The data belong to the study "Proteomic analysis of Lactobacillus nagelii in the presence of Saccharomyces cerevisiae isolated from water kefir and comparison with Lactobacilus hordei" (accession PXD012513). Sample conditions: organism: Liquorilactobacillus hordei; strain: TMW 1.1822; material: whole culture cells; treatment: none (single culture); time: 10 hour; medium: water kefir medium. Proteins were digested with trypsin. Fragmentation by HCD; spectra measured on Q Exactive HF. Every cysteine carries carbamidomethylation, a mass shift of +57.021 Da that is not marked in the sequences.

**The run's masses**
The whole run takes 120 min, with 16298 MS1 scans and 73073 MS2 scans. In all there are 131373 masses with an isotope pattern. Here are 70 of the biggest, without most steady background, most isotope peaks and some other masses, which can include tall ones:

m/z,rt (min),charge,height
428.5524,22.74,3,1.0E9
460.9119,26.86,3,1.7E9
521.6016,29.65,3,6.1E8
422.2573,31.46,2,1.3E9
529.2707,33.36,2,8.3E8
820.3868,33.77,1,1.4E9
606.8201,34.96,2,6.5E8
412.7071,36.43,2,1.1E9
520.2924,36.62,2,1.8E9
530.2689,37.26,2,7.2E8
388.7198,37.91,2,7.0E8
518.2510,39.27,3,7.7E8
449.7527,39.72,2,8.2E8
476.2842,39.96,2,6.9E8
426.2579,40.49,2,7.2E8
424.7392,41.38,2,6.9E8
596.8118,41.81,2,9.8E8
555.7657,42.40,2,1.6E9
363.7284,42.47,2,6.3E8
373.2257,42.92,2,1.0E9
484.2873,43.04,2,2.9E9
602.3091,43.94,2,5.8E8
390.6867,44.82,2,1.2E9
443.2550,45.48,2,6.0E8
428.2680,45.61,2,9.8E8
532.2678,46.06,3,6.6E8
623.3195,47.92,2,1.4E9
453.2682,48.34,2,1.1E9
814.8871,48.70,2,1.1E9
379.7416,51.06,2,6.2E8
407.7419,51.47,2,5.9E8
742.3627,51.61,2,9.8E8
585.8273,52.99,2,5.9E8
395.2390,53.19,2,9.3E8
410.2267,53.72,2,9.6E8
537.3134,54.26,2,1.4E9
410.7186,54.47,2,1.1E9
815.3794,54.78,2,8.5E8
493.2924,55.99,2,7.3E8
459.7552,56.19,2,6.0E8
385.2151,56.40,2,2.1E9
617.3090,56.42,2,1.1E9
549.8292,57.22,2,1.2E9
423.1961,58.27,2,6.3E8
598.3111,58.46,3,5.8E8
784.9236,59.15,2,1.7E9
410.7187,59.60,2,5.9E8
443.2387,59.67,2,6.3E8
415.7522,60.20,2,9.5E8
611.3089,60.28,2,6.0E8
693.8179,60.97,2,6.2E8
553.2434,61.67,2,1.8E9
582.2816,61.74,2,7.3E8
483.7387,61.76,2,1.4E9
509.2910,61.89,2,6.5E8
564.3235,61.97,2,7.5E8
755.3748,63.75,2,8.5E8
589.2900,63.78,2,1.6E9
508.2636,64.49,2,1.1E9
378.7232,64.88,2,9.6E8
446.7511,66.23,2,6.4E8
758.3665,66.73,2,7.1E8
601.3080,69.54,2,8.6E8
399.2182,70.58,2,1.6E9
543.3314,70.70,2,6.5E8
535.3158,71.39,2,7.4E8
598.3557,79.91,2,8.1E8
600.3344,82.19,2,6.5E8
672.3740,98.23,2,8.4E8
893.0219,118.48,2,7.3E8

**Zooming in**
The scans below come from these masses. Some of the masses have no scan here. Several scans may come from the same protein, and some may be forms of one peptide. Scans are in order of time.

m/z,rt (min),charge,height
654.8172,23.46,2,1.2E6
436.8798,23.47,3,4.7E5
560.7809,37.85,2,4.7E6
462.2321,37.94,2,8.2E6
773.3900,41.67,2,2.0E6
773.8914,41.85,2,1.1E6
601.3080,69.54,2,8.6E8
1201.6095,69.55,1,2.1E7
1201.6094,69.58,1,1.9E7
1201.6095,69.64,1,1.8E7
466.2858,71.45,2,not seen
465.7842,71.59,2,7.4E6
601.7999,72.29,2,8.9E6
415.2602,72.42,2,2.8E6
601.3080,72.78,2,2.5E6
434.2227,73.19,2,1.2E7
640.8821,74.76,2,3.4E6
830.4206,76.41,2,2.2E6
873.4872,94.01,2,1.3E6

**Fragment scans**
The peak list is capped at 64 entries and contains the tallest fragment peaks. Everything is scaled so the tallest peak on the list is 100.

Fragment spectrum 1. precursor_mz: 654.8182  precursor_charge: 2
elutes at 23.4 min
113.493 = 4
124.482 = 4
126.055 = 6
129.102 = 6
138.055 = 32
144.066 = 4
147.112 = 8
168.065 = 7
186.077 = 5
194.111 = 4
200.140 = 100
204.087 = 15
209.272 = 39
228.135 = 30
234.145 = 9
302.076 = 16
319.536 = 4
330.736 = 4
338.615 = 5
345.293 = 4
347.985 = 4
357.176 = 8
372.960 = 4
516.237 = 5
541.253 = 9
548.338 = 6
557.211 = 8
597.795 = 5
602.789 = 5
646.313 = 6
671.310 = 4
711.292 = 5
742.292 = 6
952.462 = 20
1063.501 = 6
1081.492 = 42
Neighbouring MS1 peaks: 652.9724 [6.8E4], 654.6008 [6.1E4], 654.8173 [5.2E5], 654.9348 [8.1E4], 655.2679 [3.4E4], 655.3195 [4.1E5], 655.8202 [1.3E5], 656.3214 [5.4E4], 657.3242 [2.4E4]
Best match: NIESDSDKSVSK
Certainty: high
Source protein: non-specific serine/threonine protein kinase (BSQ49_07640, A0A3Q8C9V8, Liquorilactobacillus hordei)
Peak identities:
* 129.102 = y1-H2O
* 147.112 = y1
* 200.140 = a2
* 228.135 = b2
* 234.145 = y2
* 357.176 = b3
* 541.253 = y10²⁺
* 548.338 = y5
* 597.795 = y11²⁺
* 952.462 = y9
* 1063.501 = y10-H2O
* 1081.492 = y10

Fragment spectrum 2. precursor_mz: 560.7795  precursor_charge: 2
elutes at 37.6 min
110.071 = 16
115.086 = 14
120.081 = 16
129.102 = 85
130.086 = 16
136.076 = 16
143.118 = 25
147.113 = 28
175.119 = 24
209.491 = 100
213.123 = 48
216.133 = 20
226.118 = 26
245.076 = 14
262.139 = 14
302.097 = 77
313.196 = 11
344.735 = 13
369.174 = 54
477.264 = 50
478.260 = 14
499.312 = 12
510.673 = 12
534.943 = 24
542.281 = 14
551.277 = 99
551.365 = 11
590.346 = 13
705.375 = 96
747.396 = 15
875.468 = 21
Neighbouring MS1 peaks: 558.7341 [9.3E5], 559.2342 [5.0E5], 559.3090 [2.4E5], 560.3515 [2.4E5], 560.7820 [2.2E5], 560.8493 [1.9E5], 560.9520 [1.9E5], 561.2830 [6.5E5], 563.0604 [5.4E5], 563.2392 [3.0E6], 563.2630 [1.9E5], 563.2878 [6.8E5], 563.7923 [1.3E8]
Best match: none found

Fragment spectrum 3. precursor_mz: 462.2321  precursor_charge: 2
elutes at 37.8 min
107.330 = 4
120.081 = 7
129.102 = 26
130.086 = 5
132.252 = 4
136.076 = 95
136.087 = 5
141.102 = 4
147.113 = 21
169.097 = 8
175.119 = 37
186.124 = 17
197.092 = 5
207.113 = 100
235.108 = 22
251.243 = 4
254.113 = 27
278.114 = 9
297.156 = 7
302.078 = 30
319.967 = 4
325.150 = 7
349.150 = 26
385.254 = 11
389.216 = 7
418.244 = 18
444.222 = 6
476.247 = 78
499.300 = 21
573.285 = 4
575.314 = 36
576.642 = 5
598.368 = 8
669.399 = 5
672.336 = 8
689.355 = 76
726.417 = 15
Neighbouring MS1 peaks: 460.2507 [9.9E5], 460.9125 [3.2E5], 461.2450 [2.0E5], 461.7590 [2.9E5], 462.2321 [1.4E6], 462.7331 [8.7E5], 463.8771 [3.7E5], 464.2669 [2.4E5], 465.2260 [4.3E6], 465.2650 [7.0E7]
Best match: FSNSLNNK
Certainty: very low
Source protein: Serine/threonine-protein kinase TOR2 (TOR2, P32600, Saccharomyces cerevisiae), if the peptide is right
Peak identities:
* 120.081 = immonium F
* 129.102 = y1-H2O
* 130.086 = y1-NH3
* 147.113 = y1
* 207.113 = a2
* 235.108 = b2
* 349.150 = b3
* 575.314 = y5
* 672.336 = y6-NH3
* 689.355 = y6

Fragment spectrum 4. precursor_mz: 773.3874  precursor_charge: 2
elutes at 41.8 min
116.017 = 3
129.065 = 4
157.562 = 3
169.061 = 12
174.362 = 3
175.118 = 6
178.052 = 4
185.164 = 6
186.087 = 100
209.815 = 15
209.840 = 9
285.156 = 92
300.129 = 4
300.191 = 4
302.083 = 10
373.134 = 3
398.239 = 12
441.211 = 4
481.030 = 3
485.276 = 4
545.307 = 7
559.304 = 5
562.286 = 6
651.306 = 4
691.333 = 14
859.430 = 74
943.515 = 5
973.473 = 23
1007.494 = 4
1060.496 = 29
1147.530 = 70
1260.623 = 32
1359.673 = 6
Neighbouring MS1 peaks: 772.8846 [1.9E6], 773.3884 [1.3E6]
Best match: GQVISSNPAENSSVR via the M+1 peak
Certainty: high
Source protein: non-specific serine/threonine protein kinase (BSQ49_07640, A0A3Q8C9V8, Liquorilactobacillus hordei)
Peak identities:
* 169.061 = b2-NH3
* 175.118 = y1
* 186.087 = b2
* 285.156 = b3
* 300.191 = int VIS
* 398.239 = b4
* 485.276 = b5
* 562.286 = y5
* 691.333 = y6
* 859.430 = y8
* 973.473 = y9
* 1060.496 = y10
* 1147.530 = y11
* 1260.623 = y12
* 1359.673 = y13

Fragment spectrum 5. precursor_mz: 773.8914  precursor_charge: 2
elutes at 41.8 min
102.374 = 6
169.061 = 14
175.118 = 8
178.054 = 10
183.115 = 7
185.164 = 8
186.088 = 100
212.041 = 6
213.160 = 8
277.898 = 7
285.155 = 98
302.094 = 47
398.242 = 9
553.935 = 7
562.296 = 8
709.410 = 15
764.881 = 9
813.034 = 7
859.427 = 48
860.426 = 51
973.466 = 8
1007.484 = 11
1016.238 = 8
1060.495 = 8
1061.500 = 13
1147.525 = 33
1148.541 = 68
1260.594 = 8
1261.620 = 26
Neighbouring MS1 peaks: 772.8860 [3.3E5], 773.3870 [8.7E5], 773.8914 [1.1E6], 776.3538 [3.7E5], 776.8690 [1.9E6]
Best match: GQVISSNPAENSSVR via the M+2 peak
Certainty: high
Source protein: non-specific serine/threonine protein kinase (BSQ49_07640, A0A3Q8C9V8, Liquorilactobacillus hordei)
Peak identities:
* 169.061 = b2-NH3
* 175.118 = y1
* 185.164 = int VI-CO
* 186.088 = b2
* 213.160 = int VI
* 285.155 = b3
* 398.242 = b4
* 562.296 = y5
* 859.427 = y8
* 860.426 = y8 13C
* 973.466 = y9
* 1060.495 = y10
* 1061.500 = y10 13C
* 1147.525 = y11
* 1260.594 = y12

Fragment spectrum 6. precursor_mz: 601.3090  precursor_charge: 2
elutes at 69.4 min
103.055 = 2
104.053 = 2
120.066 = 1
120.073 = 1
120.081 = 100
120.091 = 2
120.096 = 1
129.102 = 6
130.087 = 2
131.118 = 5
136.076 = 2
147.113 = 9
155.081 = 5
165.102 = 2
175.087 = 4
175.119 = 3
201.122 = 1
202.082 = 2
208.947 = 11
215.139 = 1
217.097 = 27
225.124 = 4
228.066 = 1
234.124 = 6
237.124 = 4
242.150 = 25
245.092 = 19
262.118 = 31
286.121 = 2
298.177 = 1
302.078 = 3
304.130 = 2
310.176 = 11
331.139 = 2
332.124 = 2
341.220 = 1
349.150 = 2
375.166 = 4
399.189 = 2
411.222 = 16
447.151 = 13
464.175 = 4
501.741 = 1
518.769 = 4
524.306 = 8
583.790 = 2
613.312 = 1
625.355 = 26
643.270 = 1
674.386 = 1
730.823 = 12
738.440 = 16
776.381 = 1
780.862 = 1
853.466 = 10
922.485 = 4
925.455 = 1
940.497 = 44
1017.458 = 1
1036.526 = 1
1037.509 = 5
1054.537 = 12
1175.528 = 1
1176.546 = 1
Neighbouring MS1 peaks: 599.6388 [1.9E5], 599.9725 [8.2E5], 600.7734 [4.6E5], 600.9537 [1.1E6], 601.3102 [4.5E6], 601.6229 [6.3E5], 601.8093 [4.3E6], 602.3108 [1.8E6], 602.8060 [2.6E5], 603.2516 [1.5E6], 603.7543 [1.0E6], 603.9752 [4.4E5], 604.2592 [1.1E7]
Best match: FNSDITLTYK
Certainty: high
Source protein: Phosphocarrier protein HPr (BSQ49_08750, A0A3S6QQF3, Liquorilactobacillus hordei)
Peak identities:
* 120.081 = immonium F
* 129.102 = y1-H2O
* 130.087 = y1-NH3
* 136.076 = immonium Y
* 147.113 = y1
* 202.082 = int NS
* 215.139 = int IT
* 234.124 = a2
* 245.092 = b2-NH3
* 262.118 = b2
* 310.176 = y2
* 331.139 = b3-H2O
* 332.124 = b3-NH3
* 349.150 = b3
* 411.222 = y3
* 447.151 = b4-NH3
* 464.175 = b4
* 518.769 = y9-H2O²⁺
* 524.306 = y4
* 625.355 = y5
* 738.440 = y6
* 853.466 = y7
* 922.485 = y8-H2O
* 940.497 = y8
* 1036.526 = y9-H2O
* 1054.537 = y9

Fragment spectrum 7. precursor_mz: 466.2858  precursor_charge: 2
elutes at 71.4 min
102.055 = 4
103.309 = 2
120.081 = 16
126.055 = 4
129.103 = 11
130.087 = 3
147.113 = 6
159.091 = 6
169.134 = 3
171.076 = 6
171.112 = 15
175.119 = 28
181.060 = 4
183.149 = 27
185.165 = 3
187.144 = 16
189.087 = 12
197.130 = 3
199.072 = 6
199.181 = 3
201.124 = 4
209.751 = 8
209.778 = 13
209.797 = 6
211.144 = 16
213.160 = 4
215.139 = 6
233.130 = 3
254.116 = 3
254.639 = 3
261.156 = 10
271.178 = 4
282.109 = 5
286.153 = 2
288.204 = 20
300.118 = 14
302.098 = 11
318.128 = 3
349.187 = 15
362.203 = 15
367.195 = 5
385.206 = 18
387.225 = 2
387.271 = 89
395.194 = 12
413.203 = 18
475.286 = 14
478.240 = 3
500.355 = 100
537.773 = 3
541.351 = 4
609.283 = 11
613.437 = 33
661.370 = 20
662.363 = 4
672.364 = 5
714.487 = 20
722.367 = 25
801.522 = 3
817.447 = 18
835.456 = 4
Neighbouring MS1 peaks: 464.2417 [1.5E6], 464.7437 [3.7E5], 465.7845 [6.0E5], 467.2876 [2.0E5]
Best match: ESTLIVLR via the M+1 peak
Certainty: high
Source protein: General stress protein (BSQ49_10675, A0A3Q8CEX2, Liquorilactobacillus hordei)
Peak identities:
* 102.055 = a1
* 175.119 = y1
* 185.165 = int IV-CO
* 187.144 = int TL-CO
* 189.087 = a2
* 197.130 = int TL-H2O
* 199.072 = b2-H2O
* 213.160 = int IV
* 215.139 = int TL
* 271.178 = y2-NH3
* 288.204 = y2
* 300.118 = b3-H2O
* 318.128 = b3
* 387.271 = y3
* 413.203 = b4-H2O
* 500.355 = y4
* 613.437 = y5
* 714.487 = y6
* 801.522 = y7

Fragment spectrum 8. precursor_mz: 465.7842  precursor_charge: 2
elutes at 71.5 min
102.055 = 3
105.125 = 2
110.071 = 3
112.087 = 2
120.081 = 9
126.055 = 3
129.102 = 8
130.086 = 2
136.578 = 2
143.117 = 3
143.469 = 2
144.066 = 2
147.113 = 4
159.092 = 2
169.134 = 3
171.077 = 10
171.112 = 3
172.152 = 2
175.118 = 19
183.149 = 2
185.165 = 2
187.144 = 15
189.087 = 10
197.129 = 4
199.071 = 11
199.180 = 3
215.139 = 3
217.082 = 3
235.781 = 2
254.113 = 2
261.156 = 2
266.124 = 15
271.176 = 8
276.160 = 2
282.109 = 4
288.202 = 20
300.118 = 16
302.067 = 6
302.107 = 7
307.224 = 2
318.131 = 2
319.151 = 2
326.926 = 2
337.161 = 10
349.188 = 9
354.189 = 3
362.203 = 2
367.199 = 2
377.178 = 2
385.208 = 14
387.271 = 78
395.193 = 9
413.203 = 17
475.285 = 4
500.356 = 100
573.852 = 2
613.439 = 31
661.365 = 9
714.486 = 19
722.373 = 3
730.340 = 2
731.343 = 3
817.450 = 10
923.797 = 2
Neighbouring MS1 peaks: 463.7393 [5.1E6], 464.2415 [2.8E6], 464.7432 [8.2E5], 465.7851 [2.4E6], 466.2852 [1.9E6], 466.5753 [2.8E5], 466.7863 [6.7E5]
Best match: ESTLIVLR
Certainty: high
Source protein: General stress protein (BSQ49_10675, A0A3Q8CEX2, Liquorilactobacillus hordei)
Peak identities:
* 102.055 = a1
* 112.087 = immonium R-NH3
* 175.118 = y1
* 187.144 = int TL-CO
* 189.087 = a2
* 197.129 = int TL-H2O
* 199.071 = b2-H2O
* 215.139 = int TL
* 217.082 = b2
* 271.176 = y2-NH3
* 288.202 = y2
* 300.118 = b3-H2O
* 307.224 = y5²⁺
* 318.131 = b3
* 387.271 = y3
* 413.203 = b4-H2O
* 500.356 = y4
* 613.439 = y5
* 714.486 = y6

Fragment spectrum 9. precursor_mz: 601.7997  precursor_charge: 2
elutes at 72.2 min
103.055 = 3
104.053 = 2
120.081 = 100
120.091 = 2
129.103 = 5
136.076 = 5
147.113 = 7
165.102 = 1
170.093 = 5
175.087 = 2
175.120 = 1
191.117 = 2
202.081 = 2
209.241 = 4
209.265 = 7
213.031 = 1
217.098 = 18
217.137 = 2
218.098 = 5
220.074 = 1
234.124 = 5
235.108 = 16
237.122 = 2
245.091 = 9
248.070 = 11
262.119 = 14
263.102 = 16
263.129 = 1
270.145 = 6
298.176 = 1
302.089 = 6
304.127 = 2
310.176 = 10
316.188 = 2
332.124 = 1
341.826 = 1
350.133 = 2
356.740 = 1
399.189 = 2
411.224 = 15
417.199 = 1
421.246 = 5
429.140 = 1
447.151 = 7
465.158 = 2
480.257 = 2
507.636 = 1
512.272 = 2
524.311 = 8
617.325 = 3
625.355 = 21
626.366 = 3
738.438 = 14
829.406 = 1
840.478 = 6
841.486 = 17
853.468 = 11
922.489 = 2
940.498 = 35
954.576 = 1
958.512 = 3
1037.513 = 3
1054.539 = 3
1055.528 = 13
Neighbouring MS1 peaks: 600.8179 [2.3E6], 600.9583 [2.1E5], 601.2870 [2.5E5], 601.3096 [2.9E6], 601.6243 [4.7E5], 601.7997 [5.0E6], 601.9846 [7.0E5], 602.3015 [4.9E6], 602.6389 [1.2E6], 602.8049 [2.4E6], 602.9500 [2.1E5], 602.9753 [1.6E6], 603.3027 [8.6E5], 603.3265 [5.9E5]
Compared with scan 6, the neutral mass is about 0.98 Da heavier. Recurring here: that scan's y1, y2, y3, y4, y5, y6, y7 and y8. Shifted by that mass: scan 6's b2 to 263.102, b3 to 350.133, b4 to 465.158, y9 to 1055.528.
Best match: FN(+0.98)SDITLTYK
Certainty: high
Source protein: Phosphocarrier protein HPr (BSQ49_08750, A0A3S6QQF3, Liquorilactobacillus hordei)
Peak identities:
* 120.081 = immonium F
* 129.103 = y1-H2O
* 136.076 = immonium Y
* 147.113 = y1
* 235.108 = a2
* 245.091 = b2-H2O
* 263.102 = b2
* 298.176 = int TLT-H2O
* 310.176 = y2
* 316.188 = int TLT
* 332.124 = b3-H2O
* 350.133 = b3
* 411.224 = y3
* 417.199 = int SDIT
* 447.151 = b4-H2O
* 465.158 = b4
* 524.311 = y4
* 625.355 = y5
* 738.438 = y6
* 853.468 = y7
* 922.489 = y8-H2O
* 940.498 = y8
* 1037.513 = y9-H2O
* 1055.528 = y9

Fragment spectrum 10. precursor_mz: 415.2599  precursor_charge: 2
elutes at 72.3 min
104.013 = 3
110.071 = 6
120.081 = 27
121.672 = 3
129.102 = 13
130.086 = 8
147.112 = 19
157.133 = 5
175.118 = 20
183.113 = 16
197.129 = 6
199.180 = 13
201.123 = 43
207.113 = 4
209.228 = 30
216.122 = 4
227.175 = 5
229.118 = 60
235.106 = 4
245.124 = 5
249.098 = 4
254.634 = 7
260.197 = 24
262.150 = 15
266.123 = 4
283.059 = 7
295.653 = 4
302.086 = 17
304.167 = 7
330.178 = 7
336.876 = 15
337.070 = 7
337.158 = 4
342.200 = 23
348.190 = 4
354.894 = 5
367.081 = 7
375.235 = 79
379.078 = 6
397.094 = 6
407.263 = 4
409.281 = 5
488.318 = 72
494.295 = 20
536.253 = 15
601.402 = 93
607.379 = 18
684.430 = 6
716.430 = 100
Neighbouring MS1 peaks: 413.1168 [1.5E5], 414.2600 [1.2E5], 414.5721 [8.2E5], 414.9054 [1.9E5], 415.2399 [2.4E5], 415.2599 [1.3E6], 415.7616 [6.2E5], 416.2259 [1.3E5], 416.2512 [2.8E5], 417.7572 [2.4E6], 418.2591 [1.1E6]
Best match: IDLIISR
Certainty: high
Source protein: non-specific serine/threonine protein kinase (BSQ49_07640, A0A3Q8C9V8, Liquorilactobacillus hordei)
Peak identities:
* 175.118 = y1
* 199.180 = int LI-CO
* 201.123 = a2
* 227.175 = int LI
* 229.118 = b2
* 245.124 = y2-NH3
* 262.150 = y2
* 342.200 = b3
* 375.235 = y3
* 488.318 = y4
* 601.402 = y5
* 716.430 = y6

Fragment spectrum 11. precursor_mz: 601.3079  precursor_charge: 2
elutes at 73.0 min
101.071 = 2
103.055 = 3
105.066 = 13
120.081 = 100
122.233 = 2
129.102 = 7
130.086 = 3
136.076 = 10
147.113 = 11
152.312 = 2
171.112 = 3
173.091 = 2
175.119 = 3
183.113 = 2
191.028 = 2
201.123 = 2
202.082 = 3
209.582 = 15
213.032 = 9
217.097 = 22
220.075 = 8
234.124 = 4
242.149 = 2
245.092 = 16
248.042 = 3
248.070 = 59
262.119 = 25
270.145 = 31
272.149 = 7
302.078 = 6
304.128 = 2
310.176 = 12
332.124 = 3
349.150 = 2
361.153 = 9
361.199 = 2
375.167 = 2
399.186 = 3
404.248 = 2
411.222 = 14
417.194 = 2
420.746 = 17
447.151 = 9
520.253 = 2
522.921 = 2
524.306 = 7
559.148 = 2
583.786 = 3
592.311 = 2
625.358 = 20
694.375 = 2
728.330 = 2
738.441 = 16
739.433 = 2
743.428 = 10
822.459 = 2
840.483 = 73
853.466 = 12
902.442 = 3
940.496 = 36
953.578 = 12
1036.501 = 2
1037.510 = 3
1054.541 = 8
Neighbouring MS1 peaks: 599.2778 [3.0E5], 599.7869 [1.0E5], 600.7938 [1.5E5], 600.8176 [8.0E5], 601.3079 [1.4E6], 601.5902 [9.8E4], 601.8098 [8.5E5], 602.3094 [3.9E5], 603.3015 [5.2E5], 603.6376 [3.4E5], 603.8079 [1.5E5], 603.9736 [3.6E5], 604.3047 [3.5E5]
The same precursor as scan 6, but 4 min later. Shared peaks include that scan's y2, y3, y4, y5, y6, y7, y8 and y9.
Best match: FNSDITLTYK
Certainty: high
Source protein: Phosphocarrier protein HPr (BSQ49_08750, A0A3S6QQF3, Liquorilactobacillus hordei)
Peak identities:
* 120.081 = immonium F
* 129.102 = y1-H2O
* 130.086 = y1-NH3
* 136.076 = immonium Y
* 147.113 = y1
* 202.082 = int NS
* 234.124 = a2
* 245.092 = b2-NH3
* 262.119 = b2
* 310.176 = y2
* 332.124 = b3-NH3
* 349.150 = b3
* 411.222 = y3
* 447.151 = b4-NH3
* 524.306 = y4
* 625.358 = y5
* 738.441 = y6
* 853.466 = y7
* 940.496 = y8
* 1054.541 = y9

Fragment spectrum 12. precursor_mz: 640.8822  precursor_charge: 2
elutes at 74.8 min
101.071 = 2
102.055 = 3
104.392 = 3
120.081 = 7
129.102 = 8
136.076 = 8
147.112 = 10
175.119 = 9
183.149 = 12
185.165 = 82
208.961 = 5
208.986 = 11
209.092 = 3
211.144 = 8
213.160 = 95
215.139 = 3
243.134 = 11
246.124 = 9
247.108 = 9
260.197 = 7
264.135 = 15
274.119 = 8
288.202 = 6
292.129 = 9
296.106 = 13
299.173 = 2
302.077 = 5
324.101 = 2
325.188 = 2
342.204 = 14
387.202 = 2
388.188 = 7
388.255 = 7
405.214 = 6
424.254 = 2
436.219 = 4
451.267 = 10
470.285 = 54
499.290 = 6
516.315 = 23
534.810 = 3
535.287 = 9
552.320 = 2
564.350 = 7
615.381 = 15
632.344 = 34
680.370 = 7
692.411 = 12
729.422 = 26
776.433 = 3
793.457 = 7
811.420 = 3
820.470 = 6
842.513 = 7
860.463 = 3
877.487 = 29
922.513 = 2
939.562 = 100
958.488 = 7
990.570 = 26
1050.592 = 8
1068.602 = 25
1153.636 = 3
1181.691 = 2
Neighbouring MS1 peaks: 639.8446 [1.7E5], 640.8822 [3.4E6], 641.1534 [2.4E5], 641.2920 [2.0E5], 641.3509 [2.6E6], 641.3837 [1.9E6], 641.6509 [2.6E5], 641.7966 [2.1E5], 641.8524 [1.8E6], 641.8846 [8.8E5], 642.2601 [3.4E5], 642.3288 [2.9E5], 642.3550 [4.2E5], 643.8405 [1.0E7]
Best match: VLEPLNVQQIK
Certainty: high
Source protein: non-specific serine/threonine protein kinase (BSQ49_07640, A0A3Q8C9V8, Liquorilactobacillus hordei)
Peak identities:
* 101.071 = immonium Q
* 102.055 = immonium E
* 129.102 = y1-H2O
* 147.112 = y1
* 183.149 = int PL-CO
* 185.165 = a2
* 211.144 = int PL
* 213.160 = b2
* 215.139 = int LE-CO
* 243.134 = int LE
* 260.197 = y2
* 325.188 = int PLN
* 342.204 = b3
* 388.255 = y3
* 424.254 = int PLNV
* 470.285 = y8²⁺
* 499.290 = y4-NH3
* 516.315 = y4
* 534.810 = y9²⁺
* 615.381 = y5
* 680.370 = int PLNVQQ
* 729.422 = y6
* 842.513 = y7
* 939.562 = y8
* 1050.592 = y9-H2O
* 1068.602 = y9
* 1181.691 = y10

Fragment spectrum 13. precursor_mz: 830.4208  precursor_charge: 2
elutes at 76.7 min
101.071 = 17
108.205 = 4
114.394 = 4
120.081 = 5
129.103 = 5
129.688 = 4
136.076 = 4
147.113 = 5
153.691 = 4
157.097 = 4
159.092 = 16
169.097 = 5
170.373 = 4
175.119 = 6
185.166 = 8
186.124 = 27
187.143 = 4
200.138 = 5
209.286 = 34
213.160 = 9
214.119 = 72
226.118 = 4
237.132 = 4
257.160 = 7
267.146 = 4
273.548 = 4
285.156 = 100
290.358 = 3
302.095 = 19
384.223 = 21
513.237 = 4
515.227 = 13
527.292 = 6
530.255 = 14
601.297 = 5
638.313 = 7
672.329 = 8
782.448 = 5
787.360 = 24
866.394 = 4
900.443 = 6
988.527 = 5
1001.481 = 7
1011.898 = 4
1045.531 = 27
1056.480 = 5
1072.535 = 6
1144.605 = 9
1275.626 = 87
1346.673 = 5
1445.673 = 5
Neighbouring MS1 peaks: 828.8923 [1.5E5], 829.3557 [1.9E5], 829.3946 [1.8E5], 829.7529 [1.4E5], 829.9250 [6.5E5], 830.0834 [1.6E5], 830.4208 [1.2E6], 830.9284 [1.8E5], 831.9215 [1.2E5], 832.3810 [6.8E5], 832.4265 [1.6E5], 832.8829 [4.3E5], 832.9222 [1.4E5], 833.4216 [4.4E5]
Best match: NVAVPALQGMTETEAK via the M+1 peak
Certainty: medium
Source protein: non-specific serine/threonine protein kinase (BSQ49_07640, A0A3Q8C9V8, Liquorilactobacillus hordei), if the peptide is right
Peak identities:
* 101.071 = immonium Q
* 129.103 = y1-H2O
* 147.113 = y1
* 169.097 = int PA
* 186.124 = a2
* 200.138 = y2-H2O
* 214.119 = b2
* 257.160 = a3
* 267.146 = b3-H2O
* 285.156 = b3
* 384.223 = b4
* 638.313 = y12²⁺
* 866.394 = y8
* 1275.626 = y12

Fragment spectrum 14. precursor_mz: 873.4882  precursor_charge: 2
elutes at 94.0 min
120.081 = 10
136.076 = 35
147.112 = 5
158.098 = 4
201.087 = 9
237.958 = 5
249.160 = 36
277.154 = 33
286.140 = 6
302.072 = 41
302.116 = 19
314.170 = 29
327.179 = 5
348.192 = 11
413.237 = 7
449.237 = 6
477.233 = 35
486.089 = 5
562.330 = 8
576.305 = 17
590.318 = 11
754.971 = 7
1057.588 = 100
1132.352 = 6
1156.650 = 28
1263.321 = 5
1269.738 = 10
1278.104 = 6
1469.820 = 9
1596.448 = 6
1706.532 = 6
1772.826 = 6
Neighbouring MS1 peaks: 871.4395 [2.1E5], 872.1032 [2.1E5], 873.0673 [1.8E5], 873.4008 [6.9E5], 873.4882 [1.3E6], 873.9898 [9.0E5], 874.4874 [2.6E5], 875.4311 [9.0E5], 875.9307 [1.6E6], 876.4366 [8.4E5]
Best match: YIAEIVPLNSEVIGTK
Certainty: fairly high
Source protein: Uncharacterized protein (BSQ49_11600, A0A3S6QRQ1, Liquorilactobacillus hordei)
Peak identities:
* 136.076 = immonium Y
* 147.112 = y1
* 201.087 = int AE
* 249.160 = a2
* 277.154 = b2
* 314.170 = int IAE
* 348.192 = b3
* 413.237 = int AEIV
* 449.237 = a4
* 477.233 = b4
* 590.318 = b5
* 1057.588 = y10
* 1156.650 = y11
* 1269.738 = y12
* 1469.820 = y14

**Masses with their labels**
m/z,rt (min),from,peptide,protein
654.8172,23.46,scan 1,NIESDSDKSVSK,non-specific serine/threonine protein kinase (A0A3Q8C9V8)
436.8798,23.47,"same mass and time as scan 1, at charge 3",NIESDSDKSVSK,non-specific serine/threonine protein kinase (A0A3Q8C9V8)
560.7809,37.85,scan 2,no label,-
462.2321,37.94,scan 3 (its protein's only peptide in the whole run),FSNSLNNK (only a guess),"TOR2, if the peptide is right (rests on one peptide)"
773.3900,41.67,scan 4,GQVISSNPAENSSVR via the M+1 peak,non-specific serine/threonine protein kinase (A0A3Q8C9V8)
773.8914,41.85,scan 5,GQVISSNPAENSSVR via the M+2 peak,non-specific serine/threonine protein kinase (A0A3Q8C9V8)
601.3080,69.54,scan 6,FNSDITLTYK,Phosphocarrier protein HPr (A0A3S6QQF3)
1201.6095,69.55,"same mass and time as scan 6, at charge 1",FNSDITLTYK,Phosphocarrier protein HPr (A0A3S6QQF3)
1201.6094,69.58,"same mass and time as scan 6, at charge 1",FNSDITLTYK,Phosphocarrier protein HPr (A0A3S6QQF3)
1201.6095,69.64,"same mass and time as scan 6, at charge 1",FNSDITLTYK,Phosphocarrier protein HPr (A0A3S6QQF3)
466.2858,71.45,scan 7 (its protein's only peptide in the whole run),ESTLIVLR via the M+1 peak,General stress protein (A0A3Q8CEX2) (rests on one peptide)
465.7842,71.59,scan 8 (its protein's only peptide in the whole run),ESTLIVLR,General stress protein (A0A3Q8CEX2) (rests on one peptide)
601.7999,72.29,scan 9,FN(+0.98)SDITLTYK,Phosphocarrier protein HPr (A0A3S6QQF3)
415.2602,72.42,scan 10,IDLIISR,non-specific serine/threonine protein kinase (A0A3Q8C9V8)
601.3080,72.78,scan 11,FNSDITLTYK,Phosphocarrier protein HPr (A0A3S6QQF3)
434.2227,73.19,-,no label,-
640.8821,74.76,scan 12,VLEPLNVQQIK,non-specific serine/threonine protein kinase (A0A3Q8C9V8)
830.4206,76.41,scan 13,NVAVPALQGMTETEAK via the M+1 peak (uncertain),"non-specific serine/threonine protein kinase (A0A3Q8C9V8), if the peptide is right"
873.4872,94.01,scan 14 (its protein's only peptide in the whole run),YIAEIVPLNSEVIGTK,Uncharacterized protein (A0A3S6QRQ1) (rests on one peptide)

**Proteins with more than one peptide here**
- Scans 1, 4, 5, 10 and 12: 4 peptides of non-specific serine/threonine protein kinase (BSQ49_07640, A0A3Q8C9V8, Liquorilactobacillus hordei). These scans cover residues 293-303, 305-316, 396-410 and 415-421 of its 673 residues. Scan 13 may belong here too.